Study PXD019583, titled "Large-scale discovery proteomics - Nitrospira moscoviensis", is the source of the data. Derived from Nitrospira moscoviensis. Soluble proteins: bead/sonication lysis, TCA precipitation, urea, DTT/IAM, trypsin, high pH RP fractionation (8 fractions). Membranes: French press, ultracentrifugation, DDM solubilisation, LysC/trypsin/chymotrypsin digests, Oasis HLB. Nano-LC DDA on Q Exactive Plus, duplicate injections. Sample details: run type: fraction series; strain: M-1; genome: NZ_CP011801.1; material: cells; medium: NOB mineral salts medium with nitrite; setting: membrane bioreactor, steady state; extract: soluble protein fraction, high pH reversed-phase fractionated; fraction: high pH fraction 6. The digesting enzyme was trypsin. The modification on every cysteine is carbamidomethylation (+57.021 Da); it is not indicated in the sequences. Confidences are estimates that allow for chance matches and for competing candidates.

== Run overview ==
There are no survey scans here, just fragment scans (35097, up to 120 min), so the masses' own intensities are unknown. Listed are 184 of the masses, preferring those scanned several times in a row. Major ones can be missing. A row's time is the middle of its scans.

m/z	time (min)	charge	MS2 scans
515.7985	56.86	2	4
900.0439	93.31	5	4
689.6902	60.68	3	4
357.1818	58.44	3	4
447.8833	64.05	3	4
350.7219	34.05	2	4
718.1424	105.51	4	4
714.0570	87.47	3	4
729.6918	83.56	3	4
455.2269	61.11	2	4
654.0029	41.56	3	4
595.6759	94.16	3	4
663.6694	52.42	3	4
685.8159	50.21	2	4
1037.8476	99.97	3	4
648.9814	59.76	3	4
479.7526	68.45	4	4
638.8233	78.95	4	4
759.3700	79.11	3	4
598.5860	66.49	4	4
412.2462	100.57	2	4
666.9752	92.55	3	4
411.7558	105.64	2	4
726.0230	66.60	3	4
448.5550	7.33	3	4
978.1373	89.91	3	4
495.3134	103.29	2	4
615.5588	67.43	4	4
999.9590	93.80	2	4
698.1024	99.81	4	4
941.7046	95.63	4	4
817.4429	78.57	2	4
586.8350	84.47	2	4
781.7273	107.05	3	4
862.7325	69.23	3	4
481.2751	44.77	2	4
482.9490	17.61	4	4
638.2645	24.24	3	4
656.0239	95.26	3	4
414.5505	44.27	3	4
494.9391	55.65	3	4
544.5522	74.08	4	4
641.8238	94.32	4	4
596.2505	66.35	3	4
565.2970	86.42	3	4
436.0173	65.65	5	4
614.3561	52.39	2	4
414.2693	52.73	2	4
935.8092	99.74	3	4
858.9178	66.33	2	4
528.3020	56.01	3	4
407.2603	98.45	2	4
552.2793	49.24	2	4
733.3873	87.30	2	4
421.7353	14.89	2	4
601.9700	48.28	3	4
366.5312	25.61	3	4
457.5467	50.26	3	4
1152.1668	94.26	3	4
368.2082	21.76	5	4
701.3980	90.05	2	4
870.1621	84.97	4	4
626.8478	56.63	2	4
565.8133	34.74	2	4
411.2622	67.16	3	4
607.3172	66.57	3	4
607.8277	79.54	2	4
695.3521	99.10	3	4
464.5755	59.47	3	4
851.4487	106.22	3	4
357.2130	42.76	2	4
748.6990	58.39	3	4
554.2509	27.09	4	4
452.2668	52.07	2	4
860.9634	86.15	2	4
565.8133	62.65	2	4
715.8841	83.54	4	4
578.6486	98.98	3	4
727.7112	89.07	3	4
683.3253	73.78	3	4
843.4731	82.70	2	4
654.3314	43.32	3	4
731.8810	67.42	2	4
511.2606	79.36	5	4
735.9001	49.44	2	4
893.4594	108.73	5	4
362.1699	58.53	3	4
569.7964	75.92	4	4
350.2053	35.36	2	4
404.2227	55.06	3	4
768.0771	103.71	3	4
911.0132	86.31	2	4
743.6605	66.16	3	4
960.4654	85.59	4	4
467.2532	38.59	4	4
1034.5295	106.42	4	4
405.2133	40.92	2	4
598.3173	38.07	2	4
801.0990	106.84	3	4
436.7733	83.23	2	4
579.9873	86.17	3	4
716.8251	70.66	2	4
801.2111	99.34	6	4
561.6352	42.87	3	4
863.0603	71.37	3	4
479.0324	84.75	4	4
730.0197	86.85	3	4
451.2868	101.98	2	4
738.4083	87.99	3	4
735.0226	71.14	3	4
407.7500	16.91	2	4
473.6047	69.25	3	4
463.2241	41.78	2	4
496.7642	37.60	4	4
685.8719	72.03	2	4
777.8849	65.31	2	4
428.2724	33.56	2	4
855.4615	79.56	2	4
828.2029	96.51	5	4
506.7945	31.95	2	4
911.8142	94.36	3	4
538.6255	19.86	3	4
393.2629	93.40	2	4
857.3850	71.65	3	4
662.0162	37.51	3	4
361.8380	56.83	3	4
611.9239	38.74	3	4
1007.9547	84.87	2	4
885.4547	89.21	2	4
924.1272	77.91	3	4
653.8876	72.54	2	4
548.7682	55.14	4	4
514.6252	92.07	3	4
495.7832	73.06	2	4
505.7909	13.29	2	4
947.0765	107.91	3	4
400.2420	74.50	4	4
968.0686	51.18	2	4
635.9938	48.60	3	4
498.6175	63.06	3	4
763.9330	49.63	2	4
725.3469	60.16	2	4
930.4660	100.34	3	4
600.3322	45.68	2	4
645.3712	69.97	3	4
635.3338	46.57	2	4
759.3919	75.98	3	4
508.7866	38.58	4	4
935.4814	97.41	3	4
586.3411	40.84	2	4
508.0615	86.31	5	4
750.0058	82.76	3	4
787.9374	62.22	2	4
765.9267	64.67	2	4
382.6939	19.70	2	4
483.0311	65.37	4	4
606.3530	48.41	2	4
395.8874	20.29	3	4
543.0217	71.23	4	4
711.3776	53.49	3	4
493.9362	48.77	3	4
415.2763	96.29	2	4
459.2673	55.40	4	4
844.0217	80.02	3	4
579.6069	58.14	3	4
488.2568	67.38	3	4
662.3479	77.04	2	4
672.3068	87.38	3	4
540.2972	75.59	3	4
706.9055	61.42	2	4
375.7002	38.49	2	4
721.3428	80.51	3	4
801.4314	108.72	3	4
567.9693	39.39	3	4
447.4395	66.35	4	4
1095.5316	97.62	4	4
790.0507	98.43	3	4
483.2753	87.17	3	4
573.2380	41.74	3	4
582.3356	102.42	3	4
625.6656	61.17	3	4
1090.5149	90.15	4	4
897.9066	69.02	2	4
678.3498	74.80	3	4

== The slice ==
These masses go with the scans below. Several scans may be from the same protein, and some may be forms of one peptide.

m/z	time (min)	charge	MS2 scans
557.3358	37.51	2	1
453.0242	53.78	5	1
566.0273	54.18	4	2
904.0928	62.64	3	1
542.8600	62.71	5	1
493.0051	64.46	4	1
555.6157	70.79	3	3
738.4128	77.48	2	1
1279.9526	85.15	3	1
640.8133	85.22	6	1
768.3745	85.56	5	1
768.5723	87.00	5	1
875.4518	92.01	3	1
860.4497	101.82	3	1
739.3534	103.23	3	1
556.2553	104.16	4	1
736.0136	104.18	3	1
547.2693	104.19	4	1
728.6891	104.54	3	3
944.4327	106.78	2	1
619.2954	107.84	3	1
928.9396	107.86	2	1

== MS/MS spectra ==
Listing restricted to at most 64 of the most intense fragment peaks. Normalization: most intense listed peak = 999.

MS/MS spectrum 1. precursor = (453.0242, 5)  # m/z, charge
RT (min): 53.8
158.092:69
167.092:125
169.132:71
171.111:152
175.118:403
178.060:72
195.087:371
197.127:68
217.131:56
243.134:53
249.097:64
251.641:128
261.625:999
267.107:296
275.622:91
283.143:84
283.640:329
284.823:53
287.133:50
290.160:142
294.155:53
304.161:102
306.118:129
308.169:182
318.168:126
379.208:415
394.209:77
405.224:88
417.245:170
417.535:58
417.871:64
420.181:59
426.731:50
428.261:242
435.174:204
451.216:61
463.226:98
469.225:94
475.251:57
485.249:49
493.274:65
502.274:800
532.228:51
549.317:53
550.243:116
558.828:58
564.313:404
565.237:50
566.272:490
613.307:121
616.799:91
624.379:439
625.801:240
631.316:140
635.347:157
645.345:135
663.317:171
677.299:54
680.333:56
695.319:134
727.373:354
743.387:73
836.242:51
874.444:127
Call: HGLAIGHGHGPTDHFYFLER
Confidence: 99%
Other candidates: none close
Fragment ions: 175.118 = y1; 304.161 = y2; 417.245 = y3; 564.313 = y4; 727.373 = y5; 874.444 = y6; 195.087 = b2; 308.169 = b3; 379.208 = b4; 549.317 = b6; 743.387 = b8; 294.155 = b9³⁺; 625.801 = b13²⁺; 417.535 = b13³⁺; 463.226 = b14³⁺; 158.092 = y1-NH3; 287.133 = y2-NH3; 290.160 = b3-H2O; 616.799 = b13-H2O²⁺; 167.092 = a2; 417.871 = b13³⁺+i

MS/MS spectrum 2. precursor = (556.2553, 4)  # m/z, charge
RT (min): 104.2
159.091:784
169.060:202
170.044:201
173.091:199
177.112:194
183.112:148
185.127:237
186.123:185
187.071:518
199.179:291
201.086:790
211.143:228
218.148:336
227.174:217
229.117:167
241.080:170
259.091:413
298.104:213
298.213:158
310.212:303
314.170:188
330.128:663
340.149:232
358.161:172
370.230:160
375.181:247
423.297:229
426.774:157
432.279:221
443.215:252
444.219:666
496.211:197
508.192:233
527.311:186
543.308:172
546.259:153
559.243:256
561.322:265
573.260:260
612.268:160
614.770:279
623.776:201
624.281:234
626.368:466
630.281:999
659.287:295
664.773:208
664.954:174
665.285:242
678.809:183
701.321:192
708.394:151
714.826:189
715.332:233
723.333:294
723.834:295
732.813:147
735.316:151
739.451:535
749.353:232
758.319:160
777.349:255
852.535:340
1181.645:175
Call: TARDEGFAELAEWFETLAK + a calcium ion in place of two protons (+37.947 Da) (site open)
Confidence: 90%
Other candidates: none close
Fragment ions: 218.148 = y2; 432.279 = y4; 561.322 = y5; 708.394 = y6; 723.333 = y12²⁺; 173.091 = b2; 444.219 = b4; 573.260 = b5; 630.281 = b6; 777.349 = b7; 508.192 = b9²⁺; 664.773 = b12²⁺; 543.308 = y5-H2O; 678.809 = y11-H2O²⁺; 612.268 = b6-H2O; 749.353 = a7; 314.170 = LAE internal; 159.091 = Imm-W; 723.834 = y12²⁺+i

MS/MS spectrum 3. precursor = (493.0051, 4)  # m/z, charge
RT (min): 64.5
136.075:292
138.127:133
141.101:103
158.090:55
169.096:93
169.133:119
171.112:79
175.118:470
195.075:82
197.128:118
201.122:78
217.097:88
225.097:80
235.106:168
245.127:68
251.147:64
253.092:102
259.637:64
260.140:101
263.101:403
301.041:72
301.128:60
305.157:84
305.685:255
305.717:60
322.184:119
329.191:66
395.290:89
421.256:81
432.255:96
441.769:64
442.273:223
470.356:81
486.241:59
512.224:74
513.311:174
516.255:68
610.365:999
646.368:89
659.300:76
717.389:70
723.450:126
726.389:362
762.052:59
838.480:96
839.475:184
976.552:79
Call: APDHPVVNYHLGLAYFR
Confidence: 90%
Other candidates: none close
Fragment ions: 175.118 = y1; 322.184 = y2; 726.389 = y6; 839.475 = y7; 169.096 = b2; 158.090 = y1-NH3; 305.157 = y2-NH3; 141.101 = a2; 421.256 = HLGL internal; 136.075 = Imm-Y
Probably co-isolated: FDLPAIGPR/2 at m/z 493.28, with 263.101 = b2; 329.191 = y3; 442.273 = y4; 513.311 = y5; 610.365 = y6; 723.450 = y7

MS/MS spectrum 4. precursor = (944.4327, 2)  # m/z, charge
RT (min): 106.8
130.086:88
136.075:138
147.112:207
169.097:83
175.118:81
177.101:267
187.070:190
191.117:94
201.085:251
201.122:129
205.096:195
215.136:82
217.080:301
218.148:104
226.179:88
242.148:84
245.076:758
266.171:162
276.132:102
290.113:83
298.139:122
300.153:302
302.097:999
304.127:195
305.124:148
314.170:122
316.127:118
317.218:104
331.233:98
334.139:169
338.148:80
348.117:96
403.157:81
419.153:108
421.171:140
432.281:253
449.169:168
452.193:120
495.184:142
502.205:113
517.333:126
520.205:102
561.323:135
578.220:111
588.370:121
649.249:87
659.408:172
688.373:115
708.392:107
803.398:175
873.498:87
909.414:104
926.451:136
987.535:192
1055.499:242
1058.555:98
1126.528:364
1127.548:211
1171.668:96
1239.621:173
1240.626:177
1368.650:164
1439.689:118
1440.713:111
Compared with scan 2, this peptide measures about 334.14 Da lighter. Shared peaks include scan 2's y2, y4, y5 and y6.
Call: DEGFAELAEW(+31.99)FETLAK
Confidence: 90%
Other candidates: none close
Fragment ions: 147.112 = y1; 218.148 = y2; 331.233 = y3; 432.281 = y4; 561.323 = y5; 708.392 = y6; 926.451 = y7; 1055.499 = y8; 1126.528 = y9; 1239.621 = y10; 1368.650 = y11; 1439.689 = y12; 245.076 = b2; 302.097 = b3; 449.169 = b4; 520.205 = b5; 649.249 = b6; 130.086 = y1-NH3; 201.122 = y2-NH3; 217.080 = a2; 421.171 = a4; 177.101 = GF-CO internal; 187.070 = EG internal; 201.085 = AE internal; 205.096 = GF internal; 215.136 = TL internal; 276.132 = GFA internal; 314.170 = AEL internal; 316.127 = EGF-H2O internal; 334.139 = EGF internal; 348.117 = EW(+31.99) internal; 419.153 = AEW(+31.99) internal; 495.184 = EW(+31.99)F internal; 1240.626 = y10+i

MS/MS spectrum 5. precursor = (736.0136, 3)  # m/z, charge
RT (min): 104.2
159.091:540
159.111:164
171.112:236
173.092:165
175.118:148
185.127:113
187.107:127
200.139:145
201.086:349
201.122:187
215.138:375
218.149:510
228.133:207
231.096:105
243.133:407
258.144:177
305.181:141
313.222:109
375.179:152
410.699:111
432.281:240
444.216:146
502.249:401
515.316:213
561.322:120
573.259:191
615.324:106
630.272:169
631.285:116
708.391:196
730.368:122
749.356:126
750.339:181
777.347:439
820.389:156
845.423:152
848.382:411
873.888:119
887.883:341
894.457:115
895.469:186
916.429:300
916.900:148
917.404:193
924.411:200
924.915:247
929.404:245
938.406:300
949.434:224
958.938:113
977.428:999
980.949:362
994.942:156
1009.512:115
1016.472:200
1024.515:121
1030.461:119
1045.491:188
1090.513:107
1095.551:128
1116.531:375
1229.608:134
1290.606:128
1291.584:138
Compared with scan 2, the neutral mass is about 15.97 Da lighter. The peaks in common include that scan's b4, b5, b6, b7, y2, y4, y5 and y6.
Call: TARDEGFAELAEWFETLAK, carrying a sodium ion in place of a proton (+21.982 Da) at an undetermined site
Confidence: 90%
Other candidates: none close
Fragment ions: 218.149 = y2; 432.281 = y4; 561.322 = y5; 708.391 = y6; 894.457 = y7; 1045.491 = y8; 1116.531 = y9; 1229.608 = y10; 173.092 = b2; 444.216 = b4; 573.259 = b5; 630.272 = b6; 777.347 = b7; 848.382 = b8; 977.428 = b9; 1090.513 = b10; 887.883 = b15²⁺; 938.406 = b16²⁺; 994.942 = b17²⁺; 1030.461 = b18²⁺; 200.139 = y2-H2O; 201.122 = y2-NH3; 313.222 = y3-H2O; 929.404 = b16-H2O²⁺; 749.356 = a7; 820.389 = a8; 949.434 = a9; 185.127 = LA internal; 201.086 = AE internal; 215.138 = TL internal; 231.096 = ET internal; 243.133 = EL internal; 159.091 = Imm-W

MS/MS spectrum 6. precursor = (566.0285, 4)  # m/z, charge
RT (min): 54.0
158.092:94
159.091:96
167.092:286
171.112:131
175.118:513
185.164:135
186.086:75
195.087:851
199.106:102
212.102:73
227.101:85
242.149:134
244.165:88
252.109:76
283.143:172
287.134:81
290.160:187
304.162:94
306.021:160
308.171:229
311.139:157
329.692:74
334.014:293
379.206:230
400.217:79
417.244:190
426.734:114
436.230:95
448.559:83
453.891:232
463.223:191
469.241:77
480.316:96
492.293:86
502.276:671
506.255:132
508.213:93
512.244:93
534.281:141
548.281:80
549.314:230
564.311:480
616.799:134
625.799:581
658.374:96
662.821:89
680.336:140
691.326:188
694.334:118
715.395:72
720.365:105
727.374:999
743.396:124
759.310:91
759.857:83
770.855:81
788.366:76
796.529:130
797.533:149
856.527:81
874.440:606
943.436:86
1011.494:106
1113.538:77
The same neutral mass as scan 1, at another charge and at about the same time. Recurring here: that scan's b13²⁺, b14³⁺, y1, y2, y3, y4, y5 and y6.
Call: HGLAIGHGHGPTDHFYFLER
Confidence: 99%
Other candidates: none close
Fragment ions: 175.118 = y1; 304.162 = y2; 417.244 = y3; 564.311 = y4; 727.374 = y5; 874.440 = y6; 1011.494 = y7; 506.255 = y7²⁺; 662.821 = y10²⁺; 691.326 = y11²⁺; 759.857 = y12²⁺; 788.366 = y13²⁺; 195.087 = b2; 308.171 = b3; 379.206 = b4; 492.293 = b5; 549.314 = b6; 743.396 = b8; 469.241 = b10²⁺; 625.799 = b13²⁺; 694.334 = b14²⁺; 463.223 = b14³⁺; 512.244 = b15³⁺; 158.092 = y1-NH3; 287.134 = y2-NH3; 400.217 = y3-NH3; 290.160 = b3-H2O; 616.799 = b13-H2O²⁺; 167.092 = a2; 715.395 = a8; 171.112 = GL internal; 199.106 = PT internal; 242.149 = GLA internal; 252.109 = GHG internal; 283.143 = FY-CO internal; 311.139 = FY internal

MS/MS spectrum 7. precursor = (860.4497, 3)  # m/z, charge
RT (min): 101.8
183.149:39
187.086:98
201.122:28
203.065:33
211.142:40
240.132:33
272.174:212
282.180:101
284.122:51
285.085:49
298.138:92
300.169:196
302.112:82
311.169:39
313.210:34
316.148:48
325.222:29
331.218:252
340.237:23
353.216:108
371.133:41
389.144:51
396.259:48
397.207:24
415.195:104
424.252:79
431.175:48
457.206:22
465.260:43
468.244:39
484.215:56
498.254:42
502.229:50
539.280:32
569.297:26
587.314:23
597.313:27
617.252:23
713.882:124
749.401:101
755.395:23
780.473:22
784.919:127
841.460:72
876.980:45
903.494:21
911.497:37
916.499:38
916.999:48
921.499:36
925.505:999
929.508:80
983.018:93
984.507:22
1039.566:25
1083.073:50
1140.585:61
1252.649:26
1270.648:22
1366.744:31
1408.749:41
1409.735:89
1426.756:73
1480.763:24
Call: LWDSLDPALAAPITADVAAELDRR
Confidence: 99%
Other candidates: none close
Fragment ions: 331.218 = y2; 929.508 = y8; 465.260 = y8²⁺; 1426.756 = y13; 713.882 = y13²⁺; 749.401 = y14²⁺; 784.919 = y15²⁺; 841.460 = y16²⁺; 876.980 = y17²⁺; 925.505 = y18²⁺; 983.018 = y19²⁺; 1039.566 = y20²⁺; 1083.073 = y21²⁺; 1140.585 = y22²⁺; 300.169 = b2; 415.195 = b3; 502.229 = b4; 313.210 = y2-H2O; 911.497 = y8-H2O; 1408.749 = y13-H2O; 1409.735 = y13-NH3; 1480.763 = y14-NH3; 916.499 = y18-H2O²⁺; 916.999 = y18-NH3²⁺; 484.215 = b4-H2O; 272.174 = a2; 183.149 = PI-CO internal; 201.122 = SL internal; 203.065 = DS internal; 211.142 = PI internal; 240.132 = AAP internal; 282.180 = PAL internal; 284.122 = DPA internal; 298.138 = DSL-H2O internal; 302.112 = WD internal; 316.148 = DSL internal; 353.216 = PALA internal; 371.133 = WDS-H2O internal; 389.144 = WDS internal; 397.207 = LDPA internal; 424.252 = PALAA internal; 431.175 = DSLD internal; 498.254 = PITAD internal

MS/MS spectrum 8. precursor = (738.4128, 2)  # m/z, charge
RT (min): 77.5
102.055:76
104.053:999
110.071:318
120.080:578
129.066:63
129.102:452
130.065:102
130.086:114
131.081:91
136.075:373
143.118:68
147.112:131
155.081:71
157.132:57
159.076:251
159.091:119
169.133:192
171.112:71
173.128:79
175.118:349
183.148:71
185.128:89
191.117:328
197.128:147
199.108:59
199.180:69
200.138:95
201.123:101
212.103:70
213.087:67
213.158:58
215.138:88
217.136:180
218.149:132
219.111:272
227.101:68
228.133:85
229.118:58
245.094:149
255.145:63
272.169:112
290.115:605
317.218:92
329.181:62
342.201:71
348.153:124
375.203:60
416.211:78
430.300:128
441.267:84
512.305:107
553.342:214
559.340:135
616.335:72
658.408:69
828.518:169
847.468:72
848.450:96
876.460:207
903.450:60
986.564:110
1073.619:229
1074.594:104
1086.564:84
Call: TGMLSSAAVVELVAK
Confidence: 90%
Other candidates: none close
Fragment ions: 147.112 = y1; 218.149 = y2; 317.218 = y3; 430.300 = y4; 559.340 = y5; 658.408 = y6; 828.518 = y8; 1073.619 = y11; 159.076 = b2; 290.115 = b3; 129.102 = y1-H2O; 130.086 = y1-NH3; 200.138 = y2-H2O; 201.123 = y2-NH3; 131.081 = a2; 329.181 = SAAV internal; 342.201 = VEL internal; 441.267 = VVEL internal; 102.055 = Imm-E; 104.053 = Imm-M

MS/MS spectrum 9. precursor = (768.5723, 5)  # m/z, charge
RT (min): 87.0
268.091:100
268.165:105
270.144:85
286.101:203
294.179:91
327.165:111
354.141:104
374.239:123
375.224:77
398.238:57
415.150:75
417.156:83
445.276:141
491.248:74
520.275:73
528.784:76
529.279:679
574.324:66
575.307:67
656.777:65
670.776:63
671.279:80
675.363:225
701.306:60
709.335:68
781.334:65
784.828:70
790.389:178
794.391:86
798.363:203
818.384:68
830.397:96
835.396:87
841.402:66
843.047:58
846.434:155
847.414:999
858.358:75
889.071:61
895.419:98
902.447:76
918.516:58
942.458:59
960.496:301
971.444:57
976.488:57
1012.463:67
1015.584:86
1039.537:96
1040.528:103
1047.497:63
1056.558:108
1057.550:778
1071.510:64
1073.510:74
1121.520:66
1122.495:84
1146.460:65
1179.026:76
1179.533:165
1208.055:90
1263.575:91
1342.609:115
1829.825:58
Call: DTSEAETGHAFGHLDFLKEVGDPATGVPIGN(+0.98)TEANLK
Confidence: 90%
Other candidates: none close
Fragment ions: 374.239 = y3; 445.276 = y4; 574.324 = y5; 675.363 = y6; 790.389 = y7; 847.414 = y8; 960.496 = y9; 1057.550 = y10; 529.279 = y10²⁺; 1146.460 = b11; 670.776 = b13²⁺; 784.828 = b15²⁺; 858.358 = b16²⁺; 1121.520 = b21²⁺; 1179.026 = b22²⁺; 830.397 = y8-NH3; 1039.537 = y10-H2O; 1040.528 = y10-NH3; 520.275 = y10-H2O²⁺; 286.101 = b3-H2O; 415.150 = b4-H2O; 268.165 = PIG internal; 270.144 = PAT internal; 327.165 = PATG internal; 671.279 = b13²⁺+i; 1179.533 = b22²⁺+i

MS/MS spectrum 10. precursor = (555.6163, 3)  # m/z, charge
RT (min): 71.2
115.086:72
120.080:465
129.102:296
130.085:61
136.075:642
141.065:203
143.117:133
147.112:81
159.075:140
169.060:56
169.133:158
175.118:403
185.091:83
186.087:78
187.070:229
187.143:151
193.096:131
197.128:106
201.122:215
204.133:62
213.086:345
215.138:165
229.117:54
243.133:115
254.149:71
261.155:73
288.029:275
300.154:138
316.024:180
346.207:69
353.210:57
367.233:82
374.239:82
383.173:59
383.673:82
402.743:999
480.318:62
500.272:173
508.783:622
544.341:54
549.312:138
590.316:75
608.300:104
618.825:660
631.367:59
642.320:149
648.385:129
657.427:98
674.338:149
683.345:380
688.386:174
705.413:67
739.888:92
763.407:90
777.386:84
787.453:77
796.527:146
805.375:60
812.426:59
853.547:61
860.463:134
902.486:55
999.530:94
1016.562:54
Call: unassigned

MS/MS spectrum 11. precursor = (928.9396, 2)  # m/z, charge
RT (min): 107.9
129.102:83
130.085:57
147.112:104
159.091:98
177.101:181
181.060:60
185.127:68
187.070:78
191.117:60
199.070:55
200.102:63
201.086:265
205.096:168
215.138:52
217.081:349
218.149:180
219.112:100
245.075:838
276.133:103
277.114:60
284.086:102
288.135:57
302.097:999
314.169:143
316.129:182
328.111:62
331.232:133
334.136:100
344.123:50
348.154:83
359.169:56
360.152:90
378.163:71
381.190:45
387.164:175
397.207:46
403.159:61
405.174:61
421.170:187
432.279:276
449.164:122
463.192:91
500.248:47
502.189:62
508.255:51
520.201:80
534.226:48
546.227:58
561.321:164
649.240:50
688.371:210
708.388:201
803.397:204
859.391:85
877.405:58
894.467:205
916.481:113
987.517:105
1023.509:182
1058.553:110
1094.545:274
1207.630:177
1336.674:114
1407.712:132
Call: DEGFAELAEWFETLAK isolated at M+1
Confidence: 99%
Other candidates: none close
Fragment ions: 147.112 = y1; 218.149 = y2; 331.232 = y3; 432.279 = y4; 561.321 = y5; 708.388 = y6; 894.467 = y7; 1023.509 = y8; 1094.545 = y9; 1207.630 = y10; 1336.674 = y11; 1407.712 = y12; 245.075 = b2; 302.097 = b3; 449.164 = b4; 520.201 = b5; 649.240 = b6; 129.102 = y1-H2O; 130.085 = y1-NH3; 284.086 = b3-H2O; 502.189 = b5-H2O; 217.081 = a2; 421.170 = a4; 177.101 = GF-CO internal; 185.127 = LA internal; 187.070 = EG internal; 191.117 = FA-CO internal; 201.086 = AE internal; 205.096 = GF internal; 215.138 = TL internal; 219.112 = FA internal; 276.133 = GFA internal; 277.114 = FE internal; 288.135 = EW-CO internal; 314.169 = AEL internal; 316.129 = EW internal; 334.136 = EGF internal; 348.154 = FAE internal; 360.152 = FET-H2O internal; 378.163 = FET internal; 387.164 = AEW internal; 405.174 = EGFA internal; 463.192 = EWF internal; 500.248 = LAEW internal; 159.091 = Imm-W

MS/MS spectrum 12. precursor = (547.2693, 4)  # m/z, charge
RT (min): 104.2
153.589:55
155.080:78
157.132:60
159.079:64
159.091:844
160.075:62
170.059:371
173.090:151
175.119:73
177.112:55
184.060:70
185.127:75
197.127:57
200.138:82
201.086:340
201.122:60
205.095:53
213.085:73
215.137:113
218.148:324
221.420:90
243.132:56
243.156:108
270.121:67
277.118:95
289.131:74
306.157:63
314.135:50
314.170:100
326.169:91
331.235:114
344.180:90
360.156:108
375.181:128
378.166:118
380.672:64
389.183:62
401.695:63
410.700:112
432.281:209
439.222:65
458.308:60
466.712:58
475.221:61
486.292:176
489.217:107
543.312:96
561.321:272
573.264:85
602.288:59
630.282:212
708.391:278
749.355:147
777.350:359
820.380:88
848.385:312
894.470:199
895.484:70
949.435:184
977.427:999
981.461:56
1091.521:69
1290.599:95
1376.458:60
Call: TARDEGFAELAEWFETLAK isolated at M+2
Confidence: 99%
Other candidates: none close
Fragment ions: 218.148 = y2; 331.235 = y3; 432.281 = y4; 561.321 = y5; 708.391 = y6; 894.470 = y7; 173.090 = b2; 573.264 = b5; 630.282 = b6; 777.350 = b7; 389.183 = b7²⁺; 848.385 = b8; 977.427 = b9; 489.217 = b9²⁺; 1290.599 = b12; 200.138 = y2-H2O; 201.122 = y2-NH3; 543.312 = y5-H2O; 439.222 = y7-NH3²⁺; 155.080 = b2-H2O; 380.672 = b7-NH3²⁺; 602.288 = a6; 749.355 = a7; 949.435 = a9; 157.132 = LA-CO internal; 185.127 = LA internal; 197.127 = TL-H2O internal; 201.086 = AE internal; 205.095 = GF internal; 215.137 = TL internal; 243.132 = EL internal; 277.118 = FE internal; 314.170 = AEL internal; 326.169 = ETL-H2O internal; 344.180 = ETL internal; 360.156 = FET-H2O internal; 378.166 = FET internal; 159.091 = Imm-W

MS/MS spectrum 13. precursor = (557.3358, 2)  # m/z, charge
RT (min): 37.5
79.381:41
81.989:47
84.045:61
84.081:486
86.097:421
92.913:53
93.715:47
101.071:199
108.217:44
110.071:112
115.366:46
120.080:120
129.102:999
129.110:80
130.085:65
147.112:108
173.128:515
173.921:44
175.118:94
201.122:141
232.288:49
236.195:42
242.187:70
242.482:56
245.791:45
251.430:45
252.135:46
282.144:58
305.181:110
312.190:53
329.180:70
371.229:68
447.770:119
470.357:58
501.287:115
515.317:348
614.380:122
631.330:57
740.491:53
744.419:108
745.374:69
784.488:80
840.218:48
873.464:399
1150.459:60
Call: no peptide assigned

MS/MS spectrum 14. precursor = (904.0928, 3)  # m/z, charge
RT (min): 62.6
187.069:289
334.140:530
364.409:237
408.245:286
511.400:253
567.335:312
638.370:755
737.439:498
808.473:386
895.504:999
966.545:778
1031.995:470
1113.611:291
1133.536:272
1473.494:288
Call: GEFIDSPHTHGTGCTFASAVAAHLAR
Confidence: 90%
Other candidates: none close
Fragment ions: 567.335 = y5; 638.370 = y6; 737.439 = y7; 808.473 = y8; 895.504 = y9; 966.545 = y10; 1113.611 = y11; 187.069 = b2; 334.140 = b3

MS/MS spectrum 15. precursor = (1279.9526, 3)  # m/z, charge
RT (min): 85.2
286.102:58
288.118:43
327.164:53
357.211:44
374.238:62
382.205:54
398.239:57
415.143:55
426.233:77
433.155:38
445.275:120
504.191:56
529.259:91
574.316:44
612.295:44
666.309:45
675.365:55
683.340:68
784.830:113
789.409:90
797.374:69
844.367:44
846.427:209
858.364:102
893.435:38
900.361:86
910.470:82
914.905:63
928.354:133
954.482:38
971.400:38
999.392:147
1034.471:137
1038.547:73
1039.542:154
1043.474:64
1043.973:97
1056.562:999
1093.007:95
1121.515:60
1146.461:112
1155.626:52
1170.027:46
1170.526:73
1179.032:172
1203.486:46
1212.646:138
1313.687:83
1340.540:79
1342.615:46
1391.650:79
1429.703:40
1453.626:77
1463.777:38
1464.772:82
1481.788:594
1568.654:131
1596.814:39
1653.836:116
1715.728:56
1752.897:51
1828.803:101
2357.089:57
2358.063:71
Against scan 9, this peptide measures about 0.99 Da lighter. The peaks in common include that scan's b15²⁺, b16²⁺, b21²⁺, b22²⁺, y3, y4, y5 and y6. Moved by the same mass: scan 9's y7 to 789.409, y8 to 846.427, y10 to 1056.562.
Call: DTSEAETGHAFGHLDFLKEVGDPATGVPIGNTEANLK
Confidence: 99%
Other candidates: none close
Fragment ions: 374.238 = y3; 445.275 = y4; 574.316 = y5; 675.365 = y6; 789.409 = y7; 846.427 = y8; 1056.562 = y10; 1155.626 = y11; 1212.646 = y12; 1313.687 = y13; 1481.788 = y15; 1596.814 = y16; 1653.836 = y17; 1752.897 = y18; 433.155 = b4; 504.191 = b5; 928.354 = b9; 999.392 = b10; 1146.461 = b11; 1203.486 = b12; 1340.540 = b13; 1453.626 = b14; 1568.654 = b15; 784.830 = b15²⁺; 1715.728 = b16; 858.364 = b16²⁺; 1828.803 = b17; 914.905 = b17²⁺; 1043.474 = b19²⁺; 1093.007 = b20²⁺; 1121.515 = b21²⁺; 1179.032 = b22²⁺; 1391.650 = b27²⁺; 357.211 = y3-NH3; 1038.547 = y10-H2O; 1039.542 = y10-NH3; 1463.777 = y15-H2O; 1464.772 = y15-NH3; 286.102 = b3-H2O; 415.143 = b4-H2O; 1034.471 = b19-H2O²⁺; 1170.027 = b22-H2O²⁺; 1170.526 = b22-NH3²⁺; 900.361 = a9; 971.400 = a10; 288.118 = SEA internal; 327.164 = PATG internal; 382.205 = PIGN internal; 426.233 = PATGV internal; 612.295 = PIGNTE internal; 1043.973 = b19²⁺+i

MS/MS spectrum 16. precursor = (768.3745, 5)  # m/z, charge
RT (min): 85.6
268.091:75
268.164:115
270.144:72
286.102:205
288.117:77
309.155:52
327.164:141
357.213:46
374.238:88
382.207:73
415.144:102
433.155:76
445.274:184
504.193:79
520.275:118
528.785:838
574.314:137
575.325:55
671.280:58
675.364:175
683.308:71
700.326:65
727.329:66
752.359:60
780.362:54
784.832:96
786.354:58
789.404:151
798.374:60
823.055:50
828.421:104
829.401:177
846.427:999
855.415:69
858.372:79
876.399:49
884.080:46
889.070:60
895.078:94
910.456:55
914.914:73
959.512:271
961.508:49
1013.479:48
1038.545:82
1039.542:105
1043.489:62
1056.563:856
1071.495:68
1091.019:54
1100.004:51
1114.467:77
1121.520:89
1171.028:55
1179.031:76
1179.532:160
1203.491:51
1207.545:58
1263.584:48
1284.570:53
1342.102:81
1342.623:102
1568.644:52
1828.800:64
Same neutral mass as scan 15, in a different charge state and at about the same time. The peaks in common include that scan's b22²⁺, y3, y4, y5, y6, y7, y8 and y10.
Call: DTSEAETGHAFGHLDFLKEVGDPATGVPIGNTEANLK
Confidence: 99%
Other candidates: none close
Fragment ions: 374.238 = y3; 445.274 = y4; 574.314 = y5; 675.364 = y6; 789.404 = y7; 846.427 = y8; 959.512 = y9; 1056.563 = y10; 528.785 = y10²⁺; 433.155 = b4; 504.193 = b5; 1203.491 = b12; 727.329 = b14²⁺; 1568.644 = b15; 784.832 = b15²⁺; 858.372 = b16²⁺; 1828.800 = b17; 914.914 = b17²⁺; 1043.489 = b19²⁺; 1121.520 = b21²⁺; 1179.031 = b22²⁺; 786.354 = b22³⁺; 1342.102 = b26²⁺; 895.078 = b26³⁺; 357.213 = y3-NH3; 828.421 = y8-H2O; 829.401 = y8-NH3; 1038.545 = y10-H2O; 1039.542 = y10-NH3; 520.275 = y10-NH3²⁺; 286.102 = b3-H2O; 415.144 = b4-H2O; 268.164 = PIG internal; 270.144 = PAT internal; 288.117 = SEA internal; 327.164 = PATG internal; 382.207 = PIGN internal; 1179.532 = b22²⁺+i

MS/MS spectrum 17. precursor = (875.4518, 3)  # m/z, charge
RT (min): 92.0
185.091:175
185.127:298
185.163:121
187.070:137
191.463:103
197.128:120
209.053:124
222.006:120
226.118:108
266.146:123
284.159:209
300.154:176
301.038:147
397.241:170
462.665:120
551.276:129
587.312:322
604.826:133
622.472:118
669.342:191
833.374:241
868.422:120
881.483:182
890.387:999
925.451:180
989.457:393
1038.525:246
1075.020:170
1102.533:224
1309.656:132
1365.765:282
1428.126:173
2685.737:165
Call: NPTHLYAAGLLGEIALVGGDQASAER isolated at M+1
Confidence: 90%
Other candidates: none close
Fragment ions: 833.374 = y8; 890.387 = y9; 989.457 = y10; 1102.533 = y11; 868.422 = b8; 925.451 = b9; 1038.525 = b10; 604.826 = b12²⁺; 669.342 = b13²⁺; 185.127 = IA internal; 187.070 = GE internal; 300.154 = LGE internal

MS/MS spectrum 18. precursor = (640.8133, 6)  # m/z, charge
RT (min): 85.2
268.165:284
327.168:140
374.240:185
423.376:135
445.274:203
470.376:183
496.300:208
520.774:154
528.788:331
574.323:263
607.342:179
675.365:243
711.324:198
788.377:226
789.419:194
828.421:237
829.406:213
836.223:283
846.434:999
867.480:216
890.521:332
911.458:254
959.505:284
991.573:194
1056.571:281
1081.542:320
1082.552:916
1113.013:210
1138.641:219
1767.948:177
Call: DTSEAETGHAFGHLDFLKEVGDPATGVPIGNTEANLK isolated at M+2
Confidence: 60%
Other candidates: none close
Fragment ions: 374.240 = y3; 445.274 = y4; 574.323 = y5; 675.365 = y6; 789.419 = y7; 846.434 = y8; 959.505 = y9; 1056.571 = y10; 528.788 = y10²⁺; 828.421 = y8-H2O; 829.406 = y8-NH3; 1113.013 = b21-NH3²⁺; 268.165 = PIG internal; 327.168 = PATG internal

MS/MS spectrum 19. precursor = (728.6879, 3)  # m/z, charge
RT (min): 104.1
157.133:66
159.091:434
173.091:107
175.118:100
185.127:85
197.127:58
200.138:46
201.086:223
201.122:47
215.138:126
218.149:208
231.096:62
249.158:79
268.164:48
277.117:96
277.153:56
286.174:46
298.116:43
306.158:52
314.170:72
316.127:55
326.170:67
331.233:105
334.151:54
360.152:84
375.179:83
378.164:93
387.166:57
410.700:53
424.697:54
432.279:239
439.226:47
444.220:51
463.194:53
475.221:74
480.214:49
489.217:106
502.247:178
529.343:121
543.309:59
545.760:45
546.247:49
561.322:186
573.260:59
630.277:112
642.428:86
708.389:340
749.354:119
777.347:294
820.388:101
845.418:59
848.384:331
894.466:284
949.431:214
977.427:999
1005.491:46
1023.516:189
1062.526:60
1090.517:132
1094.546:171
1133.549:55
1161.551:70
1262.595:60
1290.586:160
Relative to scan 5, the neutral mass is about 21.98 Da lighter. Recurring here: that scan's b8, b9, b10, y2, y4, y5, y6 and y7. Moved by the same mass: that scan's y8 to 1023.516, y9 to 1094.546.
Call: TARDEGFAELAEWFETLAK
Confidence: 99%
Other candidates: none close
Fragment ions: 218.149 = y2; 331.233 = y3; 432.279 = y4; 561.322 = y5; 708.389 = y6; 894.466 = y7; 1023.516 = y8; 1094.546 = y9; 173.091 = b2; 444.220 = b4; 573.260 = b5; 630.277 = b6; 777.347 = b7; 848.384 = b8; 424.697 = b8²⁺; 977.427 = b9; 489.217 = b9²⁺; 1090.517 = b10; 545.760 = b10²⁺; 1161.551 = b11; 1290.586 = b12; 200.138 = y2-H2O; 201.122 = y2-NH3; 543.309 = y5-H2O; 439.226 = y7-NH3²⁺; 1005.491 = y8-H2O; 480.214 = b9-H2O²⁺; 749.354 = a7; 820.388 = a8; 949.431 = a9; 1133.549 = a11; 1262.595 = a12; 157.133 = LA-CO internal; 185.127 = LA internal; 197.127 = TL-H2O internal; 201.086 = AE internal; 215.138 = TL internal; 231.096 = ET internal; 268.164 = TLA-H2O internal; 277.117 = FE internal; 286.174 = TLA internal; 298.116 = EW-H2O internal; 306.158 = WF-CO internal; 314.170 = AEL internal; 316.127 = EW internal; 334.151 = WF internal; 360.152 = FET-H2O internal; 378.164 = FET internal; 387.166 = AEW internal; 463.194 = EWF internal; 159.091 = Imm-W

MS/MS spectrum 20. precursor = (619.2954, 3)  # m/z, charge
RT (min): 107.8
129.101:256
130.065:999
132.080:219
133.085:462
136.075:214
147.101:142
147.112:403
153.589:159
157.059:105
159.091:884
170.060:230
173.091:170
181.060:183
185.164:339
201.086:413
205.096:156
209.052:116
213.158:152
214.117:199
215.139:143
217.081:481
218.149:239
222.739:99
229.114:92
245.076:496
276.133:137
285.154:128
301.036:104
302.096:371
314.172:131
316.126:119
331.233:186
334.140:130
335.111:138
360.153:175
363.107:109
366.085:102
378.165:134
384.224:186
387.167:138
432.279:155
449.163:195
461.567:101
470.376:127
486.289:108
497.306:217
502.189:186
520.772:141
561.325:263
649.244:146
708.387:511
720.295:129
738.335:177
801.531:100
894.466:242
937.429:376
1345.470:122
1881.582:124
Against scan 4, the neutral mass is about 31.99 Da lighter. Shared peaks include scan 4's b4, b6, y1, y2, y3, y4, y5 and y6. Shifted by that mass: scan 4's y7 to 894.466.
Call: DEGFAELAEWFETLAK
Confidence: 99%
Other candidates: none close
Fragment ions: 147.112 = y1; 218.149 = y2; 331.233 = y3; 432.279 = y4; 561.325 = y5; 708.387 = y6; 894.466 = y7; 245.076 = b2; 302.096 = b3; 449.163 = b4; 649.244 = b6; 129.101 = y1-H2O; 502.189 = b5-H2O; 217.081 = a2; 276.133 = GFA internal; 316.126 = EGF-H2O internal; 334.140 = EGF internal; 360.153 = FET-H2O internal; 378.165 = FET internal; 387.167 = AEW internal; 159.091 = Imm-W

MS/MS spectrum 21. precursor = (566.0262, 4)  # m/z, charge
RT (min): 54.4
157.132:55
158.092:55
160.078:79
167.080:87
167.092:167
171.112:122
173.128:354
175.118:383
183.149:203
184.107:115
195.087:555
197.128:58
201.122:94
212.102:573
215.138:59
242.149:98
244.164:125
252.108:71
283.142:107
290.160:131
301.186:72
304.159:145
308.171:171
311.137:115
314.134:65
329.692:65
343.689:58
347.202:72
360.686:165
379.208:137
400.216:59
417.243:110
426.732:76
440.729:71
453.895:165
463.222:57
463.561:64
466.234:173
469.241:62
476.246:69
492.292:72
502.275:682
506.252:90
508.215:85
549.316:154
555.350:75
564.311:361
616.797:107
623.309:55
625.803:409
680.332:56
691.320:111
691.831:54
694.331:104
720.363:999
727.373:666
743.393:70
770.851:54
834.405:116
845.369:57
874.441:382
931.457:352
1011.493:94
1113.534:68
The same neutral mass as scan 1, at another charge. Recurring here: scan 1's b13²⁺, b14³⁺, y1, y2, y3, y4, y5 and y6.
Call: HGLAIGHGHGPTDHFYFLER
Confidence: 99%
Other candidates: none close
Fragment ions: 175.118 = y1; 304.159 = y2; 417.243 = y3; 564.311 = y4; 727.373 = y5; 874.441 = y6; 1011.493 = y7; 506.252 = y7²⁺; 691.320 = y11²⁺; 195.087 = b2; 308.171 = b3; 379.208 = b4; 492.292 = b5; 549.316 = b6; 343.689 = b7²⁺; 743.393 = b8; 440.729 = b9²⁺; 469.241 = b10²⁺; 625.803 = b13²⁺; 694.331 = b14²⁺; 463.222 = b14³⁺; 158.092 = y1-NH3; 400.216 = y3-NH3; 290.160 = b3-H2O; 616.797 = b13-H2O²⁺; 167.092 = a2; 171.112 = GL internal; 242.149 = GLA internal; 252.108 = GHG internal; 283.142 = FY-CO internal; 311.137 = FY internal; 314.134 = PTD internal
Probably co-isolated: SLPNPFEATR/2 at m/z 566.29, with 201.122 = b2; 347.202 = y3; 476.246 = y4; 623.309 = y5; 720.363 = y6; 834.405 = y7; 931.457 = y8

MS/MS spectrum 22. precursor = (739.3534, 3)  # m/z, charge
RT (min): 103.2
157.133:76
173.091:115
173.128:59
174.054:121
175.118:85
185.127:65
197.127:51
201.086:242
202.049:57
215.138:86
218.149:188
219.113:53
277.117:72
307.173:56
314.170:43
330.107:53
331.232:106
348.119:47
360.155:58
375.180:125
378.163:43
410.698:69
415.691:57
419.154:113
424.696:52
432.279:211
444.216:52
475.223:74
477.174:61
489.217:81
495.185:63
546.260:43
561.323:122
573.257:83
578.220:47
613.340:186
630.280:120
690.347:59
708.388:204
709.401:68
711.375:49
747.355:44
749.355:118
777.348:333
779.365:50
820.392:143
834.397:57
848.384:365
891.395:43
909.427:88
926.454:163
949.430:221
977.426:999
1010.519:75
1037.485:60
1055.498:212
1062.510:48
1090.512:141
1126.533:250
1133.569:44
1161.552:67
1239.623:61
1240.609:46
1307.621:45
Against scan 19, this peptide measures about 32.00 Da heavier. Recurring here: scan 19's b9²⁺, b10, b11, y2, y3, y4, y5 and y6. Moved by the same mass: that scan's y7 to 926.454, y8 to 1055.498, y9 to 1126.533.
Call: TARDEGFAELAEW(+31.99)FETLAK
Confidence: 90%
Other candidates: none close
Fragment ions: 218.149 = y2; 331.232 = y3; 432.279 = y4; 561.323 = y5; 708.388 = y6; 926.454 = y7; 1055.498 = y8; 1126.533 = y9; 1239.623 = y10; 173.091 = b2; 444.216 = b4; 573.257 = b5; 630.280 = b6; 777.348 = b7; 848.384 = b8; 424.696 = b8²⁺; 977.426 = b9; 489.217 = b9²⁺; 1090.512 = b10; 1161.552 = b11; 909.427 = y7-NH3; 1037.485 = y8-H2O; 415.691 = b8-H2O²⁺; 749.355 = a7; 820.392 = a8; 949.430 = a9; 1062.510 = a10; 157.133 = LA-CO internal; 185.127 = LA internal; 197.127 = TL-H2O internal; 201.086 = AE internal; 215.138 = TL internal; 219.113 = FA internal; 277.117 = FE internal; 314.170 = AEL internal; 330.107 = EW(+31.99)-H2O internal; 348.119 = EW(+31.99) internal; 360.155 = FET-H2O internal; 378.163 = FET internal; 419.154 = AEW(+31.99) internal; 477.174 = EW(+31.99)F-H2O internal; 495.185 = EW(+31.99)F internal

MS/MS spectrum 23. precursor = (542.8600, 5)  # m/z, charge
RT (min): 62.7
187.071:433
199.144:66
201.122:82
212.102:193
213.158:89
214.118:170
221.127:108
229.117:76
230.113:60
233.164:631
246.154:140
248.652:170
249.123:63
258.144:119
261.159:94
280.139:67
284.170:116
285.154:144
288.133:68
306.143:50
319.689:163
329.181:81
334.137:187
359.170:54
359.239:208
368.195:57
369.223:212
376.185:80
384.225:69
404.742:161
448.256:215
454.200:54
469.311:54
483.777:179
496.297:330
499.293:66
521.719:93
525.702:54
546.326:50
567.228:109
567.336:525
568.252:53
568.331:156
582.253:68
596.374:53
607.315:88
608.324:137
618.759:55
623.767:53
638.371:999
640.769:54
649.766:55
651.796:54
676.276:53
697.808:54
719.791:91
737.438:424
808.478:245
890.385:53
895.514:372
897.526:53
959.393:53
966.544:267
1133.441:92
The same neutral mass as scan 14, in a different charge state and at about the same time. Shared peaks include that scan's b2, b3, y5, y6, y7, y8, y9 and y10.
Call: GEFIDSPHTHGTGCTFASAVAAHLAR
Confidence: 90%
Other candidates: none close
Fragment ions: 246.154 = y2; 359.239 = y3; 496.297 = y4; 248.652 = y4²⁺; 567.336 = y5; 284.170 = y5²⁺; 638.371 = y6; 319.689 = y6²⁺; 737.438 = y7; 369.223 = y7²⁺; 808.478 = y8; 404.742 = y8²⁺; 895.514 = y9; 448.256 = y9²⁺; 966.544 = y10; 483.777 = y10²⁺; 187.071 = b2; 334.137 = b3; 582.253 = b16³⁺; 306.143 = a3; 201.122 = ID-CO internal; 212.102 = ASA-H2O internal; 221.127 = TF-CO internal; 229.117 = ID internal; 230.113 = ASA internal; 233.164 = FI-CO internal; 249.123 = TF internal; 258.144 = SAV internal; 261.159 = FI internal; 280.139 = AAH internal; 329.181 = ASAV internal; 376.185 = FID internal

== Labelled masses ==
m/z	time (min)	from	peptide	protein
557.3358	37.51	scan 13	unlabelled	-
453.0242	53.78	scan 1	HGLAIGHGHGPTDHFYFLER	thiD
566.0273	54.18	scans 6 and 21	HGLAIGHGHGPTDHFYFLER	thiD
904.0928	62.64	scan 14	GEFIDSPHTHGTGCTFASAVAAHLAR	thiD
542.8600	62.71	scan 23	GEFIDSPHTHGTGCTFASAVAAHLAR	thiD
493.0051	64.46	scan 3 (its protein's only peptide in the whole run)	APDHPVVNYHLGLAYFR	Uncharacterized protein (A0A0K2GJV5) (rests on one peptide)
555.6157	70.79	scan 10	unlabelled	-
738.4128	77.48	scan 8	TGMLSSAAVVELVAK	thiD
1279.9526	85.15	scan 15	DTSEAETGHAFGHLDFLKEVGDPATGVPIGNTEANLK	rbr
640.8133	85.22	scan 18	DTSEAETGHAFGHLDFLKEVGDPATGVPIGNTEANLK isolated at M+2 (uncertain)	rbr, if the peptide is right
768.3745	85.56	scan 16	DTSEAETGHAFGHLDFLKEVGDPATGVPIGNTEANLK	rbr
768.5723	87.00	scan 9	DTSEAETGHAFGHLDFLKEVGDPATGVPIGN(+0.98)TEANLK	rbr
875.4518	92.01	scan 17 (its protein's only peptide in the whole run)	NPTHLYAAGLLGEIALVGGDQASAER isolated at M+1	Uncharacterized protein (A0A0K2GJV5) (rests on one peptide)
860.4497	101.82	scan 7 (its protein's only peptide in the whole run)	LWDSLDPALAAPITADVAAELDRR	Addiction module component (A0A0K2GJJ0) (rests on one peptide)
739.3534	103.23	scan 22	TARDEGFAELAEW(+31.99)FETLAK	rbr
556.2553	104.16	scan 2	TARDEGFAELAEWFETLAK with a calcium ion in place of two protons (+37.947 Da) (unlocalised)	rbr
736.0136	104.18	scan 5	TARDEGFAELAEWFETLAK, carrying a sodium ion in place of a proton (+21.982 Da) at an undetermined site	rbr
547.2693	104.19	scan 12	TARDEGFAELAEWFETLAK isolated at M+2	rbr
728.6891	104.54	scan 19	TARDEGFAELAEWFETLAK	rbr
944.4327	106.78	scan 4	DEGFAELAEW(+31.99)FETLAK	rbr
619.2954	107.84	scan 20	DEGFAELAEWFETLAK	rbr
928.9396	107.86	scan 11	DEGFAELAEWFETLAK isolated at M+1	rbr

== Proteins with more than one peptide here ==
- Scans 1, 6, 8, 14, 21 and 23: 3 peptides of hydroxymethylpyrimidine kinase (thiD, A0A0K2G988). These scans cover residues 80-94, 201-226 and 247-266 of its 266 residues.
- Scans 2, 4, 5, 9, 11, 12, 15, 16, 19, 20 and 22: 3 peptides of Rubrerythrin (rbr, A0A0K2GJA4). These scans cover residues 49-85 and 105-123 of its 141 residues. Scan 18 may belong here too.
- Scans 3 and 17: 2 peptides of Uncharacterized protein (NITMOv2_4765, A0A0K2GJV5). These scans cover residues 571-596 and 744-760 of its 796 residues.